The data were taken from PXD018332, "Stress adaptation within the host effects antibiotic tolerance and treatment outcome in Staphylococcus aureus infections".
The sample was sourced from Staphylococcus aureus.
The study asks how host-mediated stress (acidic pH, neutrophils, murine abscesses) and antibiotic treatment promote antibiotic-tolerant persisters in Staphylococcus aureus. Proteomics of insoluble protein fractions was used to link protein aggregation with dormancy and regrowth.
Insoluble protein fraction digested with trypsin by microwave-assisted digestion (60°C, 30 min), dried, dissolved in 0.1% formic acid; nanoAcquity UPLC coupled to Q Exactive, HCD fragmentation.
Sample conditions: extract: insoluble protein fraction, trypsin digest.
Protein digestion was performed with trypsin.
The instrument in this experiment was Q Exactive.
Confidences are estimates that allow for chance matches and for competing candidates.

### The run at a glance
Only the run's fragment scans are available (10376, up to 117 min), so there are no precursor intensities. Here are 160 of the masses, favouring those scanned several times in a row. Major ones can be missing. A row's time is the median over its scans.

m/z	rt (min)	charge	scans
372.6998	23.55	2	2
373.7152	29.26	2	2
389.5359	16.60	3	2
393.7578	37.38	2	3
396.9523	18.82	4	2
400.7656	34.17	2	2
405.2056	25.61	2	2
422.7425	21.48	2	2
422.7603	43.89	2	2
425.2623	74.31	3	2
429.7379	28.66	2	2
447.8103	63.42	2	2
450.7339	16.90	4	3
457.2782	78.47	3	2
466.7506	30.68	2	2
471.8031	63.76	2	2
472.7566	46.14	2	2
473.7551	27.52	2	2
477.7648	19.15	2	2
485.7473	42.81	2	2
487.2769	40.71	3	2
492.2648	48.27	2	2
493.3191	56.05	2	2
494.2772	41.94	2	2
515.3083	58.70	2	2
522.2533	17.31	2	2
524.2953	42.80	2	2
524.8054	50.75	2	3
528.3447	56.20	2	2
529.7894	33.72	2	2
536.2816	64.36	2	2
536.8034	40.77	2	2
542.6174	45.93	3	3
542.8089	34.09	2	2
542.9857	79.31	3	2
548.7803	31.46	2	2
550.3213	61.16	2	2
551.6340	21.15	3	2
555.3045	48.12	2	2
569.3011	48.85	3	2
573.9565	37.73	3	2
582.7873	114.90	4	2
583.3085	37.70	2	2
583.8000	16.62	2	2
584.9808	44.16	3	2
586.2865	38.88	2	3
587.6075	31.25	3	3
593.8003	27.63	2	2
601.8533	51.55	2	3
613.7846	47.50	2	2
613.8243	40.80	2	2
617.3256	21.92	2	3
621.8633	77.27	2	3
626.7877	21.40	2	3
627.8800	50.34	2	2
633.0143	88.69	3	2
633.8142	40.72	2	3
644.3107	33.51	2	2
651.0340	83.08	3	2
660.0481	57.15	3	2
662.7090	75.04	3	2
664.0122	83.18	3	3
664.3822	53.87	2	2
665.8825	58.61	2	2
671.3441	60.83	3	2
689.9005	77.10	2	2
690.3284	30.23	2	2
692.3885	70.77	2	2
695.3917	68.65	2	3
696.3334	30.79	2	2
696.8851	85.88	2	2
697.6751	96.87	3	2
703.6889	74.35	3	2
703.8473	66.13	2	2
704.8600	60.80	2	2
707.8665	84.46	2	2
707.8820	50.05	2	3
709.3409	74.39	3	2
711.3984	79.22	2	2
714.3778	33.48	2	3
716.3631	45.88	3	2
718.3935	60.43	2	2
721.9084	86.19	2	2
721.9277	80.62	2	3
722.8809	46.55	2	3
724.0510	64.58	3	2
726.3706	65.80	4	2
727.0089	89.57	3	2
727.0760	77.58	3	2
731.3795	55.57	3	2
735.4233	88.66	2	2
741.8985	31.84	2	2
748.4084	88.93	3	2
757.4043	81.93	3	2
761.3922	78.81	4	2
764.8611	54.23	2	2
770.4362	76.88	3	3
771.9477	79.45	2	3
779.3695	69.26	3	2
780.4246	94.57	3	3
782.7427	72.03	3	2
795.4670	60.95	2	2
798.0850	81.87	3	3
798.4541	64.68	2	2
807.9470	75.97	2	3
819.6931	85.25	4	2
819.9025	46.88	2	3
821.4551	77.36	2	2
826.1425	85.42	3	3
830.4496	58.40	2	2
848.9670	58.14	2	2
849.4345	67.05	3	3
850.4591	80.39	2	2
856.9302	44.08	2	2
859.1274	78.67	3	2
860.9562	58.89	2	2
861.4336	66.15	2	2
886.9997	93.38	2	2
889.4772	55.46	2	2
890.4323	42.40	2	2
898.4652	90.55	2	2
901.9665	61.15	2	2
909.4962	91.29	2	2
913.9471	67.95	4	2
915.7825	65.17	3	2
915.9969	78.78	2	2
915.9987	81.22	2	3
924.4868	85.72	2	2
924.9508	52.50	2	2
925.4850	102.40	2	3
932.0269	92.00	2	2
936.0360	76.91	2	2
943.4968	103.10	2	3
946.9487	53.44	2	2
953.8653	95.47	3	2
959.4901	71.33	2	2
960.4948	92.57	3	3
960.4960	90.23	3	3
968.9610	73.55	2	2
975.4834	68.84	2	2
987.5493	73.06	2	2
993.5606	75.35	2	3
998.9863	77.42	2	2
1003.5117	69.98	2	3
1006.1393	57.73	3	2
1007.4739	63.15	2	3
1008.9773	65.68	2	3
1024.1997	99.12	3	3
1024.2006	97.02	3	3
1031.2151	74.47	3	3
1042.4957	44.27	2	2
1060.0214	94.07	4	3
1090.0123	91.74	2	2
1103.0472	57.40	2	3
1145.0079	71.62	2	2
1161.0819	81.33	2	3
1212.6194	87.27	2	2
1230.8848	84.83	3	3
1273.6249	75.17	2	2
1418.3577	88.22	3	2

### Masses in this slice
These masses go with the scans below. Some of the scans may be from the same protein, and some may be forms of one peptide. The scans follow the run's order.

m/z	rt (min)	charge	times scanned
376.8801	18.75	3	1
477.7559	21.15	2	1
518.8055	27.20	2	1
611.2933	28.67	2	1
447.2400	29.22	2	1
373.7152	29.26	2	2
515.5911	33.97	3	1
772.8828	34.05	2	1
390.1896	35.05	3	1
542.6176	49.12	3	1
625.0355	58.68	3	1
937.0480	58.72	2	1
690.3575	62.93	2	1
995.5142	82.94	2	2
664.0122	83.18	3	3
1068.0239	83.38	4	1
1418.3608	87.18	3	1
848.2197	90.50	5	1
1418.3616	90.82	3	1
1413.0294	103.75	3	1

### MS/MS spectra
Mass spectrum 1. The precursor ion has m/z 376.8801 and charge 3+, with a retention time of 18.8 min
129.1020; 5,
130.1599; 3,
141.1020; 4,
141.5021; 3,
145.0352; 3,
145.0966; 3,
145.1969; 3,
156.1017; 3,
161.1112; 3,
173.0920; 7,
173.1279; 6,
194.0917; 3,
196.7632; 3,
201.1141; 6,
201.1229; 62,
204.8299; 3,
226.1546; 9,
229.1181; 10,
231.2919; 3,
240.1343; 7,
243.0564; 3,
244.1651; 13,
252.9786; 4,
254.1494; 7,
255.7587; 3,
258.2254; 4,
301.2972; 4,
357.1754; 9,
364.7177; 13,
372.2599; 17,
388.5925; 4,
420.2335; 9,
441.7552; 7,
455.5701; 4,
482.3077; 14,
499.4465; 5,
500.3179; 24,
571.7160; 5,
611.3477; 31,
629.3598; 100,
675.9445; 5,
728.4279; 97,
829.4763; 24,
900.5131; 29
Match: DIATVEQKPK (prob. 0.99)
Protein: Translation initiation factor IF-3 (infC, P65139)
Labelled peaks:
629.3598: y5
728.4279: y6
201.1229: a2
611.3477: y5-H2O
900.5131: y8
829.4763: y7
500.3179: y4
372.2599: y3
482.3077: y4-H2O
364.7177: y6^2
244.1651: y2
229.1181: b2
226.1546: y2-H2O
357.1754: internal VEQ
441.7552: y8-H2O^2
173.0920: internal AT
129.1020: y1-H2O
145.0966: internal AT-CO

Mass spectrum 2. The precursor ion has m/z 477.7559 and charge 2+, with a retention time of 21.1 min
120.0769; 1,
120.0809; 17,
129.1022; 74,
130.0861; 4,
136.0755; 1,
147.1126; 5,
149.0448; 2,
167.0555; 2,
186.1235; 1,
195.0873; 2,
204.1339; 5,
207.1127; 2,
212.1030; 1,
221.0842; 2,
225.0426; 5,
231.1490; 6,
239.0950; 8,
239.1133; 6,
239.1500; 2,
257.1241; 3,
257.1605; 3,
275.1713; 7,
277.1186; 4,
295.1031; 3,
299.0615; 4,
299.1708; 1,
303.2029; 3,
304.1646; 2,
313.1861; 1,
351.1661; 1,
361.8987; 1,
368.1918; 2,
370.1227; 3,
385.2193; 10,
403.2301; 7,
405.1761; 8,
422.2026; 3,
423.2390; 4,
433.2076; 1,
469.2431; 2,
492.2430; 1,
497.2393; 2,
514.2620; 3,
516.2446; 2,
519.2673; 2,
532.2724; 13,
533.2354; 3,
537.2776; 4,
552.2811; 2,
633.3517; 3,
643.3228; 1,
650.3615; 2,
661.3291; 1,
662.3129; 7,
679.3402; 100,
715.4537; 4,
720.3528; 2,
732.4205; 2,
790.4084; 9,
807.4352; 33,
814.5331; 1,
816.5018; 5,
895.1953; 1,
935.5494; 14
Match: FKFEQQK (prob. 0.99)
Protein: Translation initiation factor IF-3 (infC, P65139)
Labelled peaks:
679.3402: y5
129.1022: y1-H2O
807.4352: y6
120.0809: immonium F
532.2724: y4
385.2193: y3-H2O
790.4084: y6-NH3
405.1761: internal FEQ
403.2301: y3
662.3129: y5-NH3
275.1713: y2
147.1126: y1
277.1186: internal FE
130.0861: y1-NH3
423.2390: b3
514.2620: y4-H2O
257.1605: y2-H2O
257.1241: internal QQ
533.2354: internal FEQQ
469.2431: parent-NH3^2
552.2811: b4
661.3291: y5-H2O

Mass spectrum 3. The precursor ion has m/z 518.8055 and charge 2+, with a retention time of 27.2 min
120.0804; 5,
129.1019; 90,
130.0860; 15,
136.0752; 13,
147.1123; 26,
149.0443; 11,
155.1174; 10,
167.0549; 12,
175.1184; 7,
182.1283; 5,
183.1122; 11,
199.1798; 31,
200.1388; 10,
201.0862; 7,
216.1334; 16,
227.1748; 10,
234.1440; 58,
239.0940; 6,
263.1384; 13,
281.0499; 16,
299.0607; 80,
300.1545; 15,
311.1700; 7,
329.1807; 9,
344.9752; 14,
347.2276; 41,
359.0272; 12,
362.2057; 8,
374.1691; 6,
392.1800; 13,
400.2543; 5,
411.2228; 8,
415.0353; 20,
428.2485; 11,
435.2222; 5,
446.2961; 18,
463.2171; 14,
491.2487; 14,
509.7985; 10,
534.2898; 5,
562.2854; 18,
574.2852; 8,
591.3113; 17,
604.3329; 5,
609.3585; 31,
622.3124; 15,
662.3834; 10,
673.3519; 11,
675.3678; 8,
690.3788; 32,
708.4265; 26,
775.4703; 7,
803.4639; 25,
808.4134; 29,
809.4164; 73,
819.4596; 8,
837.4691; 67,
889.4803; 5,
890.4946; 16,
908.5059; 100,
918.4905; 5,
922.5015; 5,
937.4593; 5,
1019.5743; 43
Match: KAEVYVLSK (prob. 0.99)
Protein: Elongation factor Tu (tuf, P64028)
Labelled peaks:
908.5059: y8
129.1019: y1-H2O
837.4691: y7
234.1440: y2
347.2276: y3
690.3788: b6
609.3585: y5
147.1123: y1
708.4265: y6
803.4639: b7
446.2961: y4
591.3113: b5
890.4946: b8
216.1334: y2-H2O
300.1545: internal AEV
130.0860: y1-NH3
463.2171: internal AEVY
491.2487: internal EVYV
392.1800: internal EVY
263.1384: internal VY
136.0752: immonium Y
673.3519: b6-NH3
183.1122: b2-NH3
428.2485: b4
200.1388: b2
509.7985: parent-H2O^2
662.3834: a6
329.1807: b3
819.4596: y7-H2O
574.2852: b5-NH3
362.2057: internal VYV
411.2228: b4-NH3
201.0862: internal AE
775.4703: a7
311.1700: b3-H2O
374.1691: internal EVY-H2O
400.2543: a4
182.1283: b2-H2O

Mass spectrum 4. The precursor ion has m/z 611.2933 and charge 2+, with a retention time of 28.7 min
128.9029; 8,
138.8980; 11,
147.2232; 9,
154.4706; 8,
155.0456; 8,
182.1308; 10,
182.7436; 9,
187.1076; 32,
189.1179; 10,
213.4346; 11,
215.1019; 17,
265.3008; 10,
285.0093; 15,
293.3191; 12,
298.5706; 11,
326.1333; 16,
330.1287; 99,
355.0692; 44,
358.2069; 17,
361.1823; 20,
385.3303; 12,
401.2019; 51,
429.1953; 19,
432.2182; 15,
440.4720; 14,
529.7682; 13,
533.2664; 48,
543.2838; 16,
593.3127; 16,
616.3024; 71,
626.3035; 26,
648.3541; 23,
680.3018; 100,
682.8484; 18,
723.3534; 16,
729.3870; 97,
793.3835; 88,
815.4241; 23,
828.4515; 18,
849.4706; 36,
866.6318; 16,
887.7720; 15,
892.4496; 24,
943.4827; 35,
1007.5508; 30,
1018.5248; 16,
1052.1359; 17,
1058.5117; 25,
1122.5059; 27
Match: VDDVIM(ox)TAGER (prob. 0.99)
Protein: Putative long chain fatty acid-CoA ligase VraA (acsA, A0A8G2HXY4)
Labelled peaks:
680.3018: y6
330.1287: b3
729.3870: y7-CH4SO
793.3835: y7
616.3024: y6-CH4SO
401.2019: a4
533.2664: y5
943.4827: y9-CH4SO
187.1076: a2
1122.5059: y10
1058.5117: y10-CH4SO
892.4496: y8
361.1823: y3
429.1953: b4
828.4515: y8-CH4SO
215.1019: b2
432.2182: y4

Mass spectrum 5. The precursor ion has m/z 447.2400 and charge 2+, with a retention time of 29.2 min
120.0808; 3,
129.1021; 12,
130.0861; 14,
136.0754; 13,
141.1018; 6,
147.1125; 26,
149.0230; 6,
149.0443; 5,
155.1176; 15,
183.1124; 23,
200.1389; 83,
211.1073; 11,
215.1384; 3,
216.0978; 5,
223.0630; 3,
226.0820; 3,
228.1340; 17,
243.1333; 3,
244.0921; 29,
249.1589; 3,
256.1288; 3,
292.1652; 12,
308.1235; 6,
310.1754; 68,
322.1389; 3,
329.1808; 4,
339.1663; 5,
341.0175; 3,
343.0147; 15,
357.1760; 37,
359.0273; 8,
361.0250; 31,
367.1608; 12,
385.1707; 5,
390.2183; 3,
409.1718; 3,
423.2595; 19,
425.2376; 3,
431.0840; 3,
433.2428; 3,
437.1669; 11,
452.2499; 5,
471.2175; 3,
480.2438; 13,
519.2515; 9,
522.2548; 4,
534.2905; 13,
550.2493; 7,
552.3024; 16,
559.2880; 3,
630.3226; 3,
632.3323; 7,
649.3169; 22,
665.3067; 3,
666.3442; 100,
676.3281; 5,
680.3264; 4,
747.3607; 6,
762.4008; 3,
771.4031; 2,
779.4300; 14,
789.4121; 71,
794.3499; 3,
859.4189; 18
Match: NLNEIYK (prob. 0.99)
Protein: ABC transporter ATP-binding protein/permease (LB359_00600, A0AAW4Y3B9)
Labelled peaks:
666.3442: y5
200.1389: a2
310.1754: y2
357.1760: internal LNE
244.0921: internal NE
147.1125: y1
649.3169: y5-NH3
423.2595: y3
228.1340: b2
552.3024: y4
779.4300: y6
130.0861: y1-NH3
136.0754: immonium Y
534.2905: y4-H2O
129.1021: y1-H2O
292.1652: y2-H2O
211.1073: b2-NH3
747.3607: b6
216.0978: internal NE-CO
339.1663: internal LNE-H2O
243.1333: internal EI
226.0820: internal NE-H2O
215.1384: internal EI-CO
471.2175: b4
390.2183: y6^2
762.4008: y6-NH3

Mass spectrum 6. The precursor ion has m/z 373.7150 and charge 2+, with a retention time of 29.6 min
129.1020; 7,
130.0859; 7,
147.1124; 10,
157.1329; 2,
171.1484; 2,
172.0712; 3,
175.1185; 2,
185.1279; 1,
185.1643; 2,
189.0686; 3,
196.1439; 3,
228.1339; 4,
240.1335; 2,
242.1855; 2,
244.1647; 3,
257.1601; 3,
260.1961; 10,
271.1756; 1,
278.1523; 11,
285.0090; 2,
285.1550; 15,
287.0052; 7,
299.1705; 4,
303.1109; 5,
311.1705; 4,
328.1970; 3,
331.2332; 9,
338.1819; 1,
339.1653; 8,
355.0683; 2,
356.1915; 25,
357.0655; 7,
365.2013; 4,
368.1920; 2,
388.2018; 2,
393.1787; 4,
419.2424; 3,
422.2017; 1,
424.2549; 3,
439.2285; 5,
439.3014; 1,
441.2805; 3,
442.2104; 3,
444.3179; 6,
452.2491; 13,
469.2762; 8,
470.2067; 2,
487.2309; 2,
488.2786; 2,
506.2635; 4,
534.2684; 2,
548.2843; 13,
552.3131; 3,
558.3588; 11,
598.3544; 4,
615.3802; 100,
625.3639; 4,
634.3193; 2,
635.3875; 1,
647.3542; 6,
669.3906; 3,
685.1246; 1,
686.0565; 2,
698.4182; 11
Match: MGNLAIK (prob. 0.99)
Protein: Putative long chain fatty acid-CoA ligase VraA (acsA, A0A8G2HXY4)
Labelled peaks:
615.3802: y6
356.1915: internal GNLA
285.1550: internal GNL
558.3588: y5
147.1124: y1
260.1961: y2
331.2332: y3
129.1020: y1-H2O
130.0859: y1-NH3
444.3179: y4
303.1109: b3
598.3544: y6-NH3
365.2013: parent-NH3^2
228.1339: internal NL
299.1705: internal NLA
172.0712: internal GN
189.0686: b2
487.2309: b5
157.1329: internal LA-CO
242.1855: y2-H2O
470.2067: b5-NH3
185.1279: internal LA

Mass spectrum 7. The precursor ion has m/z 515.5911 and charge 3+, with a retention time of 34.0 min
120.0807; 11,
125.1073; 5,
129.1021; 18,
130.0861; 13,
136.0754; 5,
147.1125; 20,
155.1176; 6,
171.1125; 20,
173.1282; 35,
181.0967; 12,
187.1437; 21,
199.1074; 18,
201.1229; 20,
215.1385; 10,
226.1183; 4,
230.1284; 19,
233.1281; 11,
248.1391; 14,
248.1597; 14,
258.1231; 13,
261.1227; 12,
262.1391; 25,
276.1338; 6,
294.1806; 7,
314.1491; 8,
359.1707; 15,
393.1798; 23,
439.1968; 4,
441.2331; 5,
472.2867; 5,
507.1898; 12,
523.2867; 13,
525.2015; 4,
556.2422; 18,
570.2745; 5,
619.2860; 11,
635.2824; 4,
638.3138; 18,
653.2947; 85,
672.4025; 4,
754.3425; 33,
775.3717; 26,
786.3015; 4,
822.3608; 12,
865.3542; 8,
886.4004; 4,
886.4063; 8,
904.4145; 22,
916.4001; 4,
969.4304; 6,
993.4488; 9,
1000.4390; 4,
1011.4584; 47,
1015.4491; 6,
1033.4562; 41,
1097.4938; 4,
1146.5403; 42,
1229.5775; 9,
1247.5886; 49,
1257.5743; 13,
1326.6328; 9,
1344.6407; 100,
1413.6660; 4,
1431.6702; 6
Match: LSPTIEEHDFQTK (prob. 0.99)
Protein: Translation initiation factor IF-3 (infC, P65139)
Labelled peaks:
1344.6407: y11
1247.5886: y10
1146.5403: y9
1033.4562: y8
173.1282: a2
775.3717: y6
904.4145: y7
187.1437: internal TI-CO
147.1125: y1
201.1229: b2
171.1125: internal PT-CO
638.3138: y5
129.1021: y1-H2O
199.1074: internal PT
248.1597: y2
248.1391: internal FQ-CO
130.0861: y1-NH3
523.2867: y4
181.0967: internal PT-H2O
120.0807: immonium F
215.1385: internal TI
1326.6328: y11-H2O
1229.5775: y10-H2O
886.4063: y7-H2O
1015.4491: y8-H2O
276.1338: internal FQ
1431.6702: y12
570.2745: internal PTIEE
441.2331: internal PTIE
1413.6660: y12-H2O

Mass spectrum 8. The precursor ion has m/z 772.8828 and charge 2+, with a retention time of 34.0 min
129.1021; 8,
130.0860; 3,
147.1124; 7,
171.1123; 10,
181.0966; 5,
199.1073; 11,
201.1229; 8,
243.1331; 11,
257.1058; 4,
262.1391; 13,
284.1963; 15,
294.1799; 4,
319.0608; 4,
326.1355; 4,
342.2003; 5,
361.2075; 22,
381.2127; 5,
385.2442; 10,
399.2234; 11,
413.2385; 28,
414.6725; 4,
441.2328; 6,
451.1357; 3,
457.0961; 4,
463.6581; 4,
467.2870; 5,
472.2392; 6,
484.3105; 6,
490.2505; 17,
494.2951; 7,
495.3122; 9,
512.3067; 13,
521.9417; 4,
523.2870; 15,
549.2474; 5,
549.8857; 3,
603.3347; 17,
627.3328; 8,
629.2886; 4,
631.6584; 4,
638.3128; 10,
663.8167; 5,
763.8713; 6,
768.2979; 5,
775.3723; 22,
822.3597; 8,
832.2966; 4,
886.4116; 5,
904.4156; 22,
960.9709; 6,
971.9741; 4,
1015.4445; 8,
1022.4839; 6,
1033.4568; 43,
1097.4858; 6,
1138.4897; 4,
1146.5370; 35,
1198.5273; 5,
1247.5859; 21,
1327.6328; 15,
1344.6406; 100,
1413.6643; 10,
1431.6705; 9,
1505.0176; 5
The same neutral mass as scan 7, at another charge and at about the same time. Recurring here: that scan's y5, y6, y7, y8, y9, y10, y11 and y12.
Match: LSPTIEEHDFQTK (prob. 0.99)
Protein: Translation initiation factor IF-3 (infC, P65139)
Labelled peaks:
1344.6406: y11
1033.4568: y8
1146.5370: y9
904.4156: y7
775.3723: y6
1247.5859: y10
523.2870: y4
512.3067: b5
199.1073: internal PT
399.2234: b4
243.1331: internal IE
1413.6643: y12-H2O
171.1123: internal PT-CO
638.3128: y5
1431.6705: y12
129.1021: y1-H2O
1015.4445: y8-H2O
201.1229: b2
147.1124: y1
494.2951: b5-H2O
1022.4839: b9
441.2328: internal PTIE
763.8713: parent-H2O^2
484.3105: a5
663.8167: y11-H2O^2
181.0966: internal PT-H2O
886.4116: y7-H2O
381.2127: b4-H2O
130.0860: y1-NH3

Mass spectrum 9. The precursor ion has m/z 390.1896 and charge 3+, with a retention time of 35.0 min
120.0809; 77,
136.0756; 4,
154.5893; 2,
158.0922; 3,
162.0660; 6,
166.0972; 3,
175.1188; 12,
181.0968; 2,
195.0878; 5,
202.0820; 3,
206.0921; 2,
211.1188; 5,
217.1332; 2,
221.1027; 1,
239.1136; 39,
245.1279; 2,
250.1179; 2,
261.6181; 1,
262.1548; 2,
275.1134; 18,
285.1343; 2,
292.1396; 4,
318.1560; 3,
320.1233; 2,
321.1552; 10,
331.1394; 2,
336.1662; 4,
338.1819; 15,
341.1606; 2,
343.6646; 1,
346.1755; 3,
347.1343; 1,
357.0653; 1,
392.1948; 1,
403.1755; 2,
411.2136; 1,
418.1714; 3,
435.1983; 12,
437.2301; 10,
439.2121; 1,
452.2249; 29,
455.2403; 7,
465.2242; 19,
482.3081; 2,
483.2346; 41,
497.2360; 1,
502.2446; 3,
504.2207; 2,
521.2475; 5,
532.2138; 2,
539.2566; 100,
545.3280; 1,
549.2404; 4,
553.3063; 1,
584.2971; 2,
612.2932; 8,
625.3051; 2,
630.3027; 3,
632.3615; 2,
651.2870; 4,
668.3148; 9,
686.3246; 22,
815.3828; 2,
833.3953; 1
Match: HTPFFSNYR (prob. 0.99)
Protein: Elongation factor Tu (tuf, P64028)
Labelled peaks:
539.2566: y4
120.0809: immonium F
483.2346: b4
239.1136: b2
452.2249: y3
686.3246: y5
465.2242: b4-H2O
338.1819: y2
175.1188: y1
435.1983: y3-NH3
321.1552: y2-NH3
668.3148: y5-H2O
612.2932: b5-H2O
455.2403: a4
521.2475: y4-H2O
211.1188: a2
136.0756: immonium Y
336.1662: b3
318.1560: b3-H2O
346.1755: internal TPF
158.0922: y1-NH3
630.3027: b5
202.0820: internal SN
217.1332: internal PF-CO
815.3828: y6-H2O
245.1279: internal PF
392.1948: internal PFF
221.1027: b2-H2O
261.6181: y4-NH3^2
833.3953: y6
343.6646: y5^2

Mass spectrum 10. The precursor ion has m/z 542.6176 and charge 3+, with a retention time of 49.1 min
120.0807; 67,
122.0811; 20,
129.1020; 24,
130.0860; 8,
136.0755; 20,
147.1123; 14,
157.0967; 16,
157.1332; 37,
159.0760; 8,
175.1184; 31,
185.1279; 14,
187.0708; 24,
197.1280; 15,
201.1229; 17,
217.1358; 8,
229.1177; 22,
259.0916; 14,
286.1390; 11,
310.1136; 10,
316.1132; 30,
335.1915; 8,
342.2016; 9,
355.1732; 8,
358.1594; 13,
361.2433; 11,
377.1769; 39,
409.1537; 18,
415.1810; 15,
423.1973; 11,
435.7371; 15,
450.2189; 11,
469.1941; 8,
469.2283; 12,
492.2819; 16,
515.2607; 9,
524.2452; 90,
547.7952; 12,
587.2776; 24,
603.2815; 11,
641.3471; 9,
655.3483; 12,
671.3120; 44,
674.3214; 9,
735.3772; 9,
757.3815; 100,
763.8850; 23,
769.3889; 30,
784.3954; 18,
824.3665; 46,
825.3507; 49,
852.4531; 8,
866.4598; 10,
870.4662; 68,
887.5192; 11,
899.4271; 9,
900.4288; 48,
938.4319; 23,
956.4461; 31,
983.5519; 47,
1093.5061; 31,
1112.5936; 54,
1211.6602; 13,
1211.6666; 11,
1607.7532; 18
Match: VGEEVEIIGLHDTSK (prob. 0.99)
Protein: Elongation factor Tu (tuf, P64028)
Labelled peaks:
757.3815: y7
870.4662: y8
1112.5936: y10
983.5519: y9
316.1132: internal GEE
129.1020: a2
587.2776: y5
763.8850: y14^2
157.0967: b2
492.2819: y9^2
415.1810: b4
435.7371: y8^2
147.1123: y1
358.1594: internal EEV
1211.6602: y11
547.7952: y10-H2O^2
450.2189: y4
423.1973: internal GLHD
286.1390: b3
735.3772: y13^2
342.2016: internal VEI
852.4531: y8-H2O
335.1915: y3
130.0860: y1-NH3
Probable second peptide in the scan: ALMNYMITK (2+, m/z 542.78): b2 185.1279, y3 361.2433, y5 655.3483, y6 769.3889, y7 900.4288

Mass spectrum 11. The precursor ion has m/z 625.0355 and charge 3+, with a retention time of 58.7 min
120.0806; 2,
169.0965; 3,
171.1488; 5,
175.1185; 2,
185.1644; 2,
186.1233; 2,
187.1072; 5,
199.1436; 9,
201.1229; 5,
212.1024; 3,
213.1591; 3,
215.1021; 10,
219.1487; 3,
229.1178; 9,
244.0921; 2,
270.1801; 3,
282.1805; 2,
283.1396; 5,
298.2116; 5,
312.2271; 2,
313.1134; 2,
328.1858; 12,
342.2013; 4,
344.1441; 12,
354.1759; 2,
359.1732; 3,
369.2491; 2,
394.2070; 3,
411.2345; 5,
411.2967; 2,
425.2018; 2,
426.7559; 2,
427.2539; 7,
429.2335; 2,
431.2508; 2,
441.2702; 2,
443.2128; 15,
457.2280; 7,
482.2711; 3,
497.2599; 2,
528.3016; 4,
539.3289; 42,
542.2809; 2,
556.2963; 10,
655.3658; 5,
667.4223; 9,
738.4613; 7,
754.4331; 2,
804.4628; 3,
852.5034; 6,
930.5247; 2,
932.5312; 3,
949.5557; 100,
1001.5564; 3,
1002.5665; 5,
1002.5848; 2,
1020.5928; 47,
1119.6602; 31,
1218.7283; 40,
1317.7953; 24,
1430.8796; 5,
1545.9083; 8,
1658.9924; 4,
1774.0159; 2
Match: VDLDLVVVAPNAKPPVAR (prob. 0.99)
Protein: Translation initiation factor IF-3 (infC, P65139)
Labelled peaks:
949.5557: y9
1020.5928: y10
539.3289: y5
1218.7283: y12
1119.6602: y11
1317.7953: y13
443.2128: b4
344.1441: internal DLD
328.1858: b3
215.1021: b2
556.2963: b5
667.4223: y6
229.1178: internal DL
199.1436: internal VV
1545.9083: y15
738.4613: y7
457.2280: internal DLDL
427.2539: internal DLVV
852.5034: y8
201.1229: internal DL-CO
411.2345: internal PNAK
655.3658: b6
1430.8796: y14
283.1396: internal APN
298.2116: internal VVV
187.1072: a2
171.1488: internal VV-CO
342.2013: internal LDL
528.3016: a5
1658.9924: y16
932.5312: y9-NH3
213.1591: internal LV
169.0965: internal AP
212.1024: internal PN
270.1801: internal VVA
441.2702: internal LDLV
354.1759: internal APNA
312.2271: internal LVV
1774.0159: y17
369.2491: internal VVVA
185.1644: internal LV-CO
411.2967: internal LVVV
425.2018: b4-H2O
426.7559: y8^2
754.4331: b7
175.1185: y1

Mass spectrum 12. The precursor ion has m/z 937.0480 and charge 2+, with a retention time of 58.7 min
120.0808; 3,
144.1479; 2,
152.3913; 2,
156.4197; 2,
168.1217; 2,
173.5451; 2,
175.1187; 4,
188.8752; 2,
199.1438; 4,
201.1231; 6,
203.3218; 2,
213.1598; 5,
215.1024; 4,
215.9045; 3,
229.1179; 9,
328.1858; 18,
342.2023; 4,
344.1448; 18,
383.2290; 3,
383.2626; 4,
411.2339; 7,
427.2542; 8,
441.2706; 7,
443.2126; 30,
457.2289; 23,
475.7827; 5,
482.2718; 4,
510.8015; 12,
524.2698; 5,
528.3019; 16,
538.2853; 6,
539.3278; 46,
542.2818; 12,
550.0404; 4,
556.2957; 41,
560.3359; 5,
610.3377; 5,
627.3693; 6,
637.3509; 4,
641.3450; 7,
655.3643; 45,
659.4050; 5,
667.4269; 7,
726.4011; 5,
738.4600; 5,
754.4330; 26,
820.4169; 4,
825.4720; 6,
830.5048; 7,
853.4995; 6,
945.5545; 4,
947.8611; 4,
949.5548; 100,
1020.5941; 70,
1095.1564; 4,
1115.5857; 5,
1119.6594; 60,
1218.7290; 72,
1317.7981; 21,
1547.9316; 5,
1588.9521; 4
Same neutral mass as scan 11, at another charge and at about the same time. The peaks in common include that scan's y5, y6, y7, y9, y10, y11, y12 and y13.
Match: VDLDLVVVAPNAKPPVAR (prob. 0.99)
Protein: Translation initiation factor IF-3 (infC, P65139)
Labelled peaks:
949.5548: y9
1218.7290: y12
1020.5941: y10
1119.6594: y11
539.3278: y5
655.3643: b6
556.2957: b5
443.2126: b4
754.4330: b7
457.2289: internal DLDL
1317.7981: y13
344.1448: internal DLD
328.1858: b3
528.3019: a5
510.8015: y10^2
229.1179: internal DL
427.2542: internal DLVV
441.2706: internal LDLV
667.4269: y6
411.2339: internal PNAK
201.1231: internal DL-CO
853.4995: b8
538.2853: b5-H2O
627.3693: a6
659.4050: y13^2
738.4600: y7
560.3359: y11^2
213.1598: internal LV
215.1024: b2
342.2023: internal LDL
637.3509: b6-H2O
199.1438: internal VV
175.1187: y1

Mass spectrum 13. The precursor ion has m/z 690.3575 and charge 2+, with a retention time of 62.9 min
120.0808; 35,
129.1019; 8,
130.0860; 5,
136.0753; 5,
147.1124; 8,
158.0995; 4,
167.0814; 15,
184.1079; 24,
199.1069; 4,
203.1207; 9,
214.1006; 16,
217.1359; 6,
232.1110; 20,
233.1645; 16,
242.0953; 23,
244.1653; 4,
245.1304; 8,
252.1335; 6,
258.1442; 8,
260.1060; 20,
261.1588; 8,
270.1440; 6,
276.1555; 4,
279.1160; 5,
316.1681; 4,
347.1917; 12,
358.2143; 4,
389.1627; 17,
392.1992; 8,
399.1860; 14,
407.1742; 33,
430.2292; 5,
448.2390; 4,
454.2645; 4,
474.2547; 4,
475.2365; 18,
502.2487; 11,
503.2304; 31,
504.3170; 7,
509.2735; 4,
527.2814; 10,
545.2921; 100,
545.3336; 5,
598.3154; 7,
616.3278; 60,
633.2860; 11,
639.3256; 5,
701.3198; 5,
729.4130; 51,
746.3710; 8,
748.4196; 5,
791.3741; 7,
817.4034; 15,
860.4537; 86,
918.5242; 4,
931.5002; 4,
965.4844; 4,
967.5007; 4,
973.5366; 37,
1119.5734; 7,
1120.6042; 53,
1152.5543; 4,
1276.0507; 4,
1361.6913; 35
Match: QMFIMLAPTAEK (prob. 0.99)
Protein: Translation initiation factor IF-3 (infC, P65139)
Labelled peaks:
545.2921: y5
860.4537: y8
616.3278: y6
1120.6042: y10
729.4130: y7
973.5366: y9
120.0808: immonium F
407.1742: b3
503.2304: b4-NH3
242.0953: b2-H2O
232.1110: a2
260.1060: b2
389.1627: b3-H2O
233.1645: internal FI-CO
817.4034: b7-H2O
399.1860: internal PTAE
347.1917: y3
502.2487: b4-H2O
633.2860: b5-H2O
527.2814: y5-H2O
129.1019: y1-H2O
147.1124: y1
746.3710: b6-H2O
392.1992: internal MFI
245.1304: internal IM
258.1442: y2-H2O
261.1588: internal FI
598.3154: y6-H2O
217.1359: internal IM-CO
252.1335: internal APT-H2O
270.1440: internal APT
130.0860: y1-NH3
430.2292: y4-H2O
279.1160: internal MF
448.2390: y4
276.1555: y2
199.1069: internal PT
358.2143: internal IML
316.1681: internal MLA

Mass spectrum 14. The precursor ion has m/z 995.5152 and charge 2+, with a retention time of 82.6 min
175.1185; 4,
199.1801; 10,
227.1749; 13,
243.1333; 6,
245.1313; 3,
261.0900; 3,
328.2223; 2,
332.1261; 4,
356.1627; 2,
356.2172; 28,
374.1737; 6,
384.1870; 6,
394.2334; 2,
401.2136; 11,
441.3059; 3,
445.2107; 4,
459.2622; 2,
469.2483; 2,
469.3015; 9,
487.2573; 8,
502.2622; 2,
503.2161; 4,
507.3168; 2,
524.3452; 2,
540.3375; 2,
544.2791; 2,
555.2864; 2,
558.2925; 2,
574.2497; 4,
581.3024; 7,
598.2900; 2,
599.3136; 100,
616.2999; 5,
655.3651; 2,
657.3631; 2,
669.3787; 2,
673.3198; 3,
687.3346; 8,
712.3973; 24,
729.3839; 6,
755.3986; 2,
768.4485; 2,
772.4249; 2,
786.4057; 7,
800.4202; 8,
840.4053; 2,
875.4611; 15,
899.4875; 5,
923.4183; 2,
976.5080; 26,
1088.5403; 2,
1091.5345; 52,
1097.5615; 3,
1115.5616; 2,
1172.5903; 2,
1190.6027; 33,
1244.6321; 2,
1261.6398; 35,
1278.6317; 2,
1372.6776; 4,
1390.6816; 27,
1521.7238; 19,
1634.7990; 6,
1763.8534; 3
Match: ILELMEAVDTYIPTPER (prob. 0.99)
Protein: Elongation factor Tu (tuf, P64028)
Labelled peaks:
599.3136: y5
1091.5345: y9
1261.6398: y11
1190.6027: y10
356.2172: b3
1390.6816: y12
976.5080: y8
712.3973: y6
1521.7238: y13
875.4611: y7
227.1749: b2
401.2136: y3
199.1801: a2
469.3015: b4
487.2573: internal LELM
687.3346: y12-NH3^2
800.4202: b7
581.3024: y5-H2O
374.1737: internal ELM
729.3839: b6
384.1870: y3-NH3
1634.7990: y14
243.1333: internal LE
899.4875: b8
175.1185: y1
332.1261: internal MEA
1372.6776: y12-H2O
445.2107: internal LMEA
503.2161: internal ELME
441.3059: a4
261.0900: internal ME
1097.5615: b10-H2O
245.1313: internal LM
1763.8534: y15
502.2622: y4
1115.5616: b10
356.1627: internal ELM-H2O
772.4249: a7
1278.6317: b11
1172.5903: y10-H2O
328.2223: a3

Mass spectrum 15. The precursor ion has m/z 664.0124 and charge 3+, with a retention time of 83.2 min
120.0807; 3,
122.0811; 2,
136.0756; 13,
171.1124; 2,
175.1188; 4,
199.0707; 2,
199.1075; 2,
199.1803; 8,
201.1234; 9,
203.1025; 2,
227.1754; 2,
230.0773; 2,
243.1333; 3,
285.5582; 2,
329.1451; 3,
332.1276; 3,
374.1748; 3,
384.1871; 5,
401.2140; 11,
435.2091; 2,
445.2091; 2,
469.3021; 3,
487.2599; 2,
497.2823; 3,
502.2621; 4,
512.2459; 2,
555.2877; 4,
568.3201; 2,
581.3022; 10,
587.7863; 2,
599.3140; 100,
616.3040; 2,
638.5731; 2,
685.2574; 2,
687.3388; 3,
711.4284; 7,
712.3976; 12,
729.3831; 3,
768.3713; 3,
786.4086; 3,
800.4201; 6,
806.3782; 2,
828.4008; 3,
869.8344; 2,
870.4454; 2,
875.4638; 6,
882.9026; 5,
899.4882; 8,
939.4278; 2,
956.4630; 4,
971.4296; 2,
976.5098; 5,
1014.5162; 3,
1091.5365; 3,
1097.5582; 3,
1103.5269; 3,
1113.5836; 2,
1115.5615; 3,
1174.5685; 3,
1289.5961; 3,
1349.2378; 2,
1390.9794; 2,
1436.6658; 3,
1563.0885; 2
The same neutral mass as scan 14, at another charge. Shared peaks include scan 14's y1, y3, y4, y5, y6, y7, y8 and y9.
Match: ILELMEAVDTYIPTPER (prob. 0.99)
Protein: Elongation factor Tu (tuf, P64028)
Labelled peaks:
599.3140: y5
136.0756: immonium Y
712.3976: y6
401.2140: y3
581.3022: y5-H2O
899.4882: b8
199.1803: a2
800.4201: b7
875.4638: y7
976.5098: y8
384.1871: y3-NH3
175.1188: y1
502.2621: y4
687.3388: y12-NH3^2
1115.5615: b10
469.3021: b4
729.3831: b6
1091.5365: y9
1014.5162: b9
1097.5582: b10-H2O
243.1333: internal LE
374.1748: internal ELM
332.1276: internal MEA
227.1754: b2
199.1075: internal PT
445.2091: internal LMEA
171.1124: internal AV
487.2599: internal LELM
Probable second peptide in the scan: DINDVFDAFQEMAHNVK (3+, m/z 664.98): y4 497.2823, y5 568.3201, y7 828.4008, y8 956.4630, y9 1103.5269, y10 1174.5685, y11 1289.5961, y12 1436.6658

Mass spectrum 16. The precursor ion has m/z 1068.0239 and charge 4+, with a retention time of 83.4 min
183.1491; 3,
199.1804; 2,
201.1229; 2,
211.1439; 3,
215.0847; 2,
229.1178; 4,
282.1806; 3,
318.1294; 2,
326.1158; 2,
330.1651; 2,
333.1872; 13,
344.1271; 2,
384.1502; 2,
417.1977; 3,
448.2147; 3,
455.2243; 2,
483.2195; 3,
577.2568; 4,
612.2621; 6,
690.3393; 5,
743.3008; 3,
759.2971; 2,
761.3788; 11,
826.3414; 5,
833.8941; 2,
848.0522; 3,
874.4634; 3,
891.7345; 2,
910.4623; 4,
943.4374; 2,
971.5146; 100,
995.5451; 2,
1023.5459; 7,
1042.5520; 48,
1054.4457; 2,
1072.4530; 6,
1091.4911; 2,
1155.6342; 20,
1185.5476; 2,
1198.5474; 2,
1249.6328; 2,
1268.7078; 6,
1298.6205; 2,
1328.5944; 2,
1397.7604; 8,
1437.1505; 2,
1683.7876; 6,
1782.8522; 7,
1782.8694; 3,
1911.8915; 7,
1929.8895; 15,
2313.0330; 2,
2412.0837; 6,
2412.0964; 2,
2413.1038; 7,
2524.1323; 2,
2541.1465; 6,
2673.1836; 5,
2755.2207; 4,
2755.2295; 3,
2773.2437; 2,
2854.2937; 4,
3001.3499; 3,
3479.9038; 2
Match: TTDVTGVVHLPEGTEM(ox)VM(ox)PGDNVEMTVELIAPIAIEDGTR (prob. 0.99)
Protein: Elongation factor Tu (tuf, P64028)
Labelled peaks:
971.5146: y9
1042.5520: y10
1155.6342: y11
1929.8895: b18
333.1872: y3
761.3788: y7
1397.7604: y13
1023.5459: b10
1782.8522: b17
1911.8915: b18-H2O
2541.1465: b24
1683.7876: b16
612.2621: internal PGDNVE
690.3393: y6
577.2568: y5
2854.2937: b27-H2O
910.4623: b9
229.1178: internal VE
874.4634: y8
183.1491: internal LP-CO
417.1977: b4
2755.2295: b26-H2O
448.2147: y4
483.2195: internal PGDNV
211.1439: internal LP
282.1806: internal IAP
3001.3499: b28
330.1651: internal TVE
2524.1323: b24-NH3
2412.0964: b23
1249.6328: b12
318.1294: b3
2313.0330: b22
201.1229: internal VT
2773.2437: b26
384.1502: internal PGDN
995.5451: a10

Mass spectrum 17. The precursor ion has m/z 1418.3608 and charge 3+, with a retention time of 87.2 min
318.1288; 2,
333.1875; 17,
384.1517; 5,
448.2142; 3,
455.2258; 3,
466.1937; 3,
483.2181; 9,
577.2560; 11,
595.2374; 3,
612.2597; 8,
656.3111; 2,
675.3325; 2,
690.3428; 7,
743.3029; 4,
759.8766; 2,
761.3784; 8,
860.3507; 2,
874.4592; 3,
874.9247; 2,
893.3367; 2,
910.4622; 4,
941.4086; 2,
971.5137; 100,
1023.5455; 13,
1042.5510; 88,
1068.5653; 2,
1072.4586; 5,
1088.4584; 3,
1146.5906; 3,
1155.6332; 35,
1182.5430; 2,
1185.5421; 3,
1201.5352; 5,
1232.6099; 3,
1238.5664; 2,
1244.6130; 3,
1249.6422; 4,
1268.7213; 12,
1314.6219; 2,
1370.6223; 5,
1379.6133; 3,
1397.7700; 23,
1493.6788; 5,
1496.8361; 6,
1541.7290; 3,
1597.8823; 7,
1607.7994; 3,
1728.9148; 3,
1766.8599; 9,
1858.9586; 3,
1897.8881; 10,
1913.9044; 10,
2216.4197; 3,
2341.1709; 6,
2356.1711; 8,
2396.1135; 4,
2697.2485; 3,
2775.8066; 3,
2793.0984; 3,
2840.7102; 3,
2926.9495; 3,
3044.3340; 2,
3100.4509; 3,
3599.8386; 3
Compared with scan 16, this peptide measures about 16.01 Da lighter. The peaks in common include that scan's y5, y6, y7, y8, y9, y10, y11 and y13. Moved by the same mass: scan 16's b17 to 1766.8599, b18 to 1913.9044, b23 to 2396.1135.
Match: TTDVTGVVHLPEGTEMVM(ox)PGDNVEMTVELIAPIAIEDGTR (prob. 0.75); TTDVTGVVHLPEGTEMVMP(ox)GDNVEMTVELIAPIAIEDGTR (prob. 0.10); TTDVTGVVHLPEGTEMVMPGDNVEM(ox)TVELIAPIAIEDGTR (prob. 0.10)
Same sequence; the site is what is uncertain.
Protein: Elongation factor Tu (tuf, P64028)
Labelled peaks for the leading candidate:
971.5137: y9
1042.5510: y10
1155.6332: y11
1397.7700: y13
333.1875: y3
1023.5455: b10
1268.7213: y12
577.2560: y5
1913.9044: b18
483.2181: internal PGDNV
1766.8599: b17
761.3784: y7
612.2597: internal PGDNVE
1597.8823: y15
690.3428: y6
1496.8361: y14
1370.6223: b26-NH3^2
384.1517: internal PGDN
2396.1135: b23
910.4622: b9
1249.6422: b12
448.2142: y4
874.4592: y8
1728.9148: y16
874.9247: b17-H2O^2
318.1288: b3
759.8766: b15-H2O^2

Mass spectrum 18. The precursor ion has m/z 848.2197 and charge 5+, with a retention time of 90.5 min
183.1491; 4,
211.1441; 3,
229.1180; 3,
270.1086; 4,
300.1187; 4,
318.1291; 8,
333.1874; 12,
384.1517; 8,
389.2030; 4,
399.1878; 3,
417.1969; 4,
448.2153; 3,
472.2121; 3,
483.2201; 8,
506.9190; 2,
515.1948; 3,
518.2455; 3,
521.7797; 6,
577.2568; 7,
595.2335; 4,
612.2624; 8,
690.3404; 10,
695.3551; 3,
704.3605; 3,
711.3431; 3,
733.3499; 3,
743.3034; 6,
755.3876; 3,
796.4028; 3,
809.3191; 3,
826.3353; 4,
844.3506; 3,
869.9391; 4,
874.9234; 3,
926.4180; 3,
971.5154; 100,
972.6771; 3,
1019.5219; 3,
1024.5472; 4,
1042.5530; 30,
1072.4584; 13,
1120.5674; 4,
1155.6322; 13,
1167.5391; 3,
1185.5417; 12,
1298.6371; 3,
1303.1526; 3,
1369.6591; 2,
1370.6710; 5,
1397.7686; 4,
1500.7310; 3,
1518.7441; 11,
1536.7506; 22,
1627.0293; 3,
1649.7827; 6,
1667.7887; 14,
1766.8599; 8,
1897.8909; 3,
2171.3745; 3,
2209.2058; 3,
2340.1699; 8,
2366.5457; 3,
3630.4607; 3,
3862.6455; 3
Against scan 16, the neutral mass is about 32.00 Da lighter. Shared peaks include scan 16's y3, y4, y5, y6, y9, y10, y11 and y13. Moved by the same mass: that scan's b18 to 1897.8909.
Match: TTDVTGVVHLPEGTEMVMPGDNVEMTVELIAPIAIEDGTR (prob. 0.90)
Protein: Elongation factor Tu (tuf, P64028)
Labelled peaks:
971.5154: y9
1042.5530: y10
1536.7506: b15
1667.7887: b16
1155.6322: y11
333.1874: y3
1518.7441: b15-H2O
690.3404: y6
2340.1699: y22
483.2201: internal PGDNV
612.2624: internal PGDNVE
1766.8599: b17
318.1291: b3
384.1517: internal PGDN
577.2568: y5
1649.7827: b16-H2O
521.7797: y10^2
417.1969: b4
1024.5472: y10-H2O
183.1491: internal LP-CO
300.1187: b3-H2O
1397.7686: y13
389.2030: a4
270.1086: internal PGD
518.2455: b5
1897.8909: b18
399.1878: b4-H2O
211.1441: internal LP
695.3551: b14-H2O^2
448.2153: y4
874.9234: b17-H2O^2
755.3876: b8-H2O
704.3605: b14^2
229.1180: internal VE

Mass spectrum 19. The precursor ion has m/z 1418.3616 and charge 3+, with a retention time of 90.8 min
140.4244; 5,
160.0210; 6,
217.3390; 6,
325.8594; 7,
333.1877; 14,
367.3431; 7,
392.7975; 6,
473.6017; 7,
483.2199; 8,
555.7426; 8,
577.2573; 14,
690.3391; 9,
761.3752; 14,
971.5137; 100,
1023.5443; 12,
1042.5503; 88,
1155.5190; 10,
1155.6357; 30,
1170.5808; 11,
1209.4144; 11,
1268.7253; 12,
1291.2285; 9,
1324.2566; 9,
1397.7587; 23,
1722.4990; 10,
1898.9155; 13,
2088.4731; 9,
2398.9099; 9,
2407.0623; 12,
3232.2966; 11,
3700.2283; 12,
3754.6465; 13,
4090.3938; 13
Match: TTDVTGVVHLPEGTEM(ox)VMPGDNVEMTVELIAPIAIEDGTR (prob. 0.40); TTDVTGVVHLPEGTEMVM(ox)PGDNVEMTVELIAPIAIEDGTR (prob. 0.40); TTDVTGVVHLPEGTEMVMPGDNVEM(ox)TVELIAPIAIEDGTR (prob. 0.05)
Same sequence; the site is what is uncertain.
Protein: Elongation factor Tu (tuf, P64028)
Labelled peaks for the leading candidate:
971.5137: y9
1042.5503: y10
1155.6357: y11
1397.7587: y13
577.2573: y5
333.1877: y3
761.3752: y7
1023.5443: b10
1268.7253: y12
1170.5808: y22^2
690.3391: y6
483.2199: internal PGDNV

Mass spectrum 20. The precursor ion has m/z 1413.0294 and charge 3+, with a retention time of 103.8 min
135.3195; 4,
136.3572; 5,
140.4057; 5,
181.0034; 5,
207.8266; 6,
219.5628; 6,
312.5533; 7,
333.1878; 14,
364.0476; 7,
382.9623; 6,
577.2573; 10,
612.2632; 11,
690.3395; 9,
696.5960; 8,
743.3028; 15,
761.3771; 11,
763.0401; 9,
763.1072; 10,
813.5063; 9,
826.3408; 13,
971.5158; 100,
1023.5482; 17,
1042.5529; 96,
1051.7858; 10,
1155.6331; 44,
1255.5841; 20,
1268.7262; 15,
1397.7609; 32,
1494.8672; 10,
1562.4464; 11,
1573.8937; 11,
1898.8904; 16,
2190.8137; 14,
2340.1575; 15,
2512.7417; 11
The same neutral mass as scan 18, in a different charge state, but 13 min later. Recurring here: that scan's y3, y5, y6, y9, y10, y11, y13 and y22.
Match: TTDVTGVVHLPEGTEMVMPGDNVEMTVELIAPIAIEDGTR (prob. 0.90)
Protein: Elongation factor Tu (tuf, P64028)
Labelled peaks:
971.5158: y9
1042.5529: y10
1155.6331: y11
1397.7609: y13
1023.5482: b10
1268.7262: y12
2340.1575: y22
333.1878: y3
761.3771: y7
612.2632: internal PGDNVE
577.2573: y5
690.3395: y6

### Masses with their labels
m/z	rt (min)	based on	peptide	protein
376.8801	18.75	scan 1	DIATVEQKPK	infC
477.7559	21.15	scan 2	FKFEQQK	infC
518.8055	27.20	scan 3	KAEVYVLSK	tuf
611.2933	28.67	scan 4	VDDVIM(ox)TAGER	acsA
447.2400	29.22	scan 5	NLNEIYK	ABC transporter ATP-binding protein/permease (A0AAW4Y3B9)
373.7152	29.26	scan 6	MGNLAIK	acsA
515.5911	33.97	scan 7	LSPTIEEHDFQTK	infC
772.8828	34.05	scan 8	LSPTIEEHDFQTK	infC
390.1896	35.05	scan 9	HTPFFSNYR	tuf
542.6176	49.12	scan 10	VGEEVEIIGLHDTSK	tuf
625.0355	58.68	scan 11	VDLDLVVVAPNAKPPVAR	infC
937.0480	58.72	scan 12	VDLDLVVVAPNAKPPVAR	infC
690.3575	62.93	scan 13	QMFIMLAPTAEK	infC
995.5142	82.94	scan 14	ILELMEAVDTYIPTPER	tuf
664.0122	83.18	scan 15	ILELMEAVDTYIPTPER	tuf
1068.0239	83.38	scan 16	TTDVTGVVHLPEGTEM(ox)VM(ox)PGDNVEMTVELIAPIAIEDGTR	tuf
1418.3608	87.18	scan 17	TTDVTGVVHLPEGTEMVM(ox)PGDNVEMTVELIAPIAIEDGTR (site uncertain)	tuf
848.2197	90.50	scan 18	TTDVTGVVHLPEGTEMVMPGDNVEMTVELIAPIAIEDGTR	tuf
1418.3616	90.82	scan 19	TTDVTGVVHLPEGTEM(ox)VMPGDNVEMTVELIAPIAIEDGTR (site uncertain)	tuf
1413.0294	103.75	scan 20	TTDVTGVVHLPEGTEMVMPGDNVEMTVELIAPIAIEDGTR	tuf

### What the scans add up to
- Scans 1, 2, 7, 8, 11, 12 and 13: 5 peptides of Translation initiation factor IF-3 (infC, P65139). These scans cover residues 45-62, 69-75, 94-106, 150-159 and 164-175 of its 175 residues.
- Scans 3, 9, 10, 14, 15, 16, 17, 18, 19 and 20: 5 peptides of Elongation factor Tu (tuf, P64028). These scans cover residues 189-205, 239-253, 306-314, 320-328 and 335-374 of its 394 residues.
- Scans 4 and 6: 2 peptides of Putative long chain fatty acid-CoA ligase VraA (acsA, A0A8G2HXY4). These scans cover residues 401-407 and 453-463 of its 568 residues.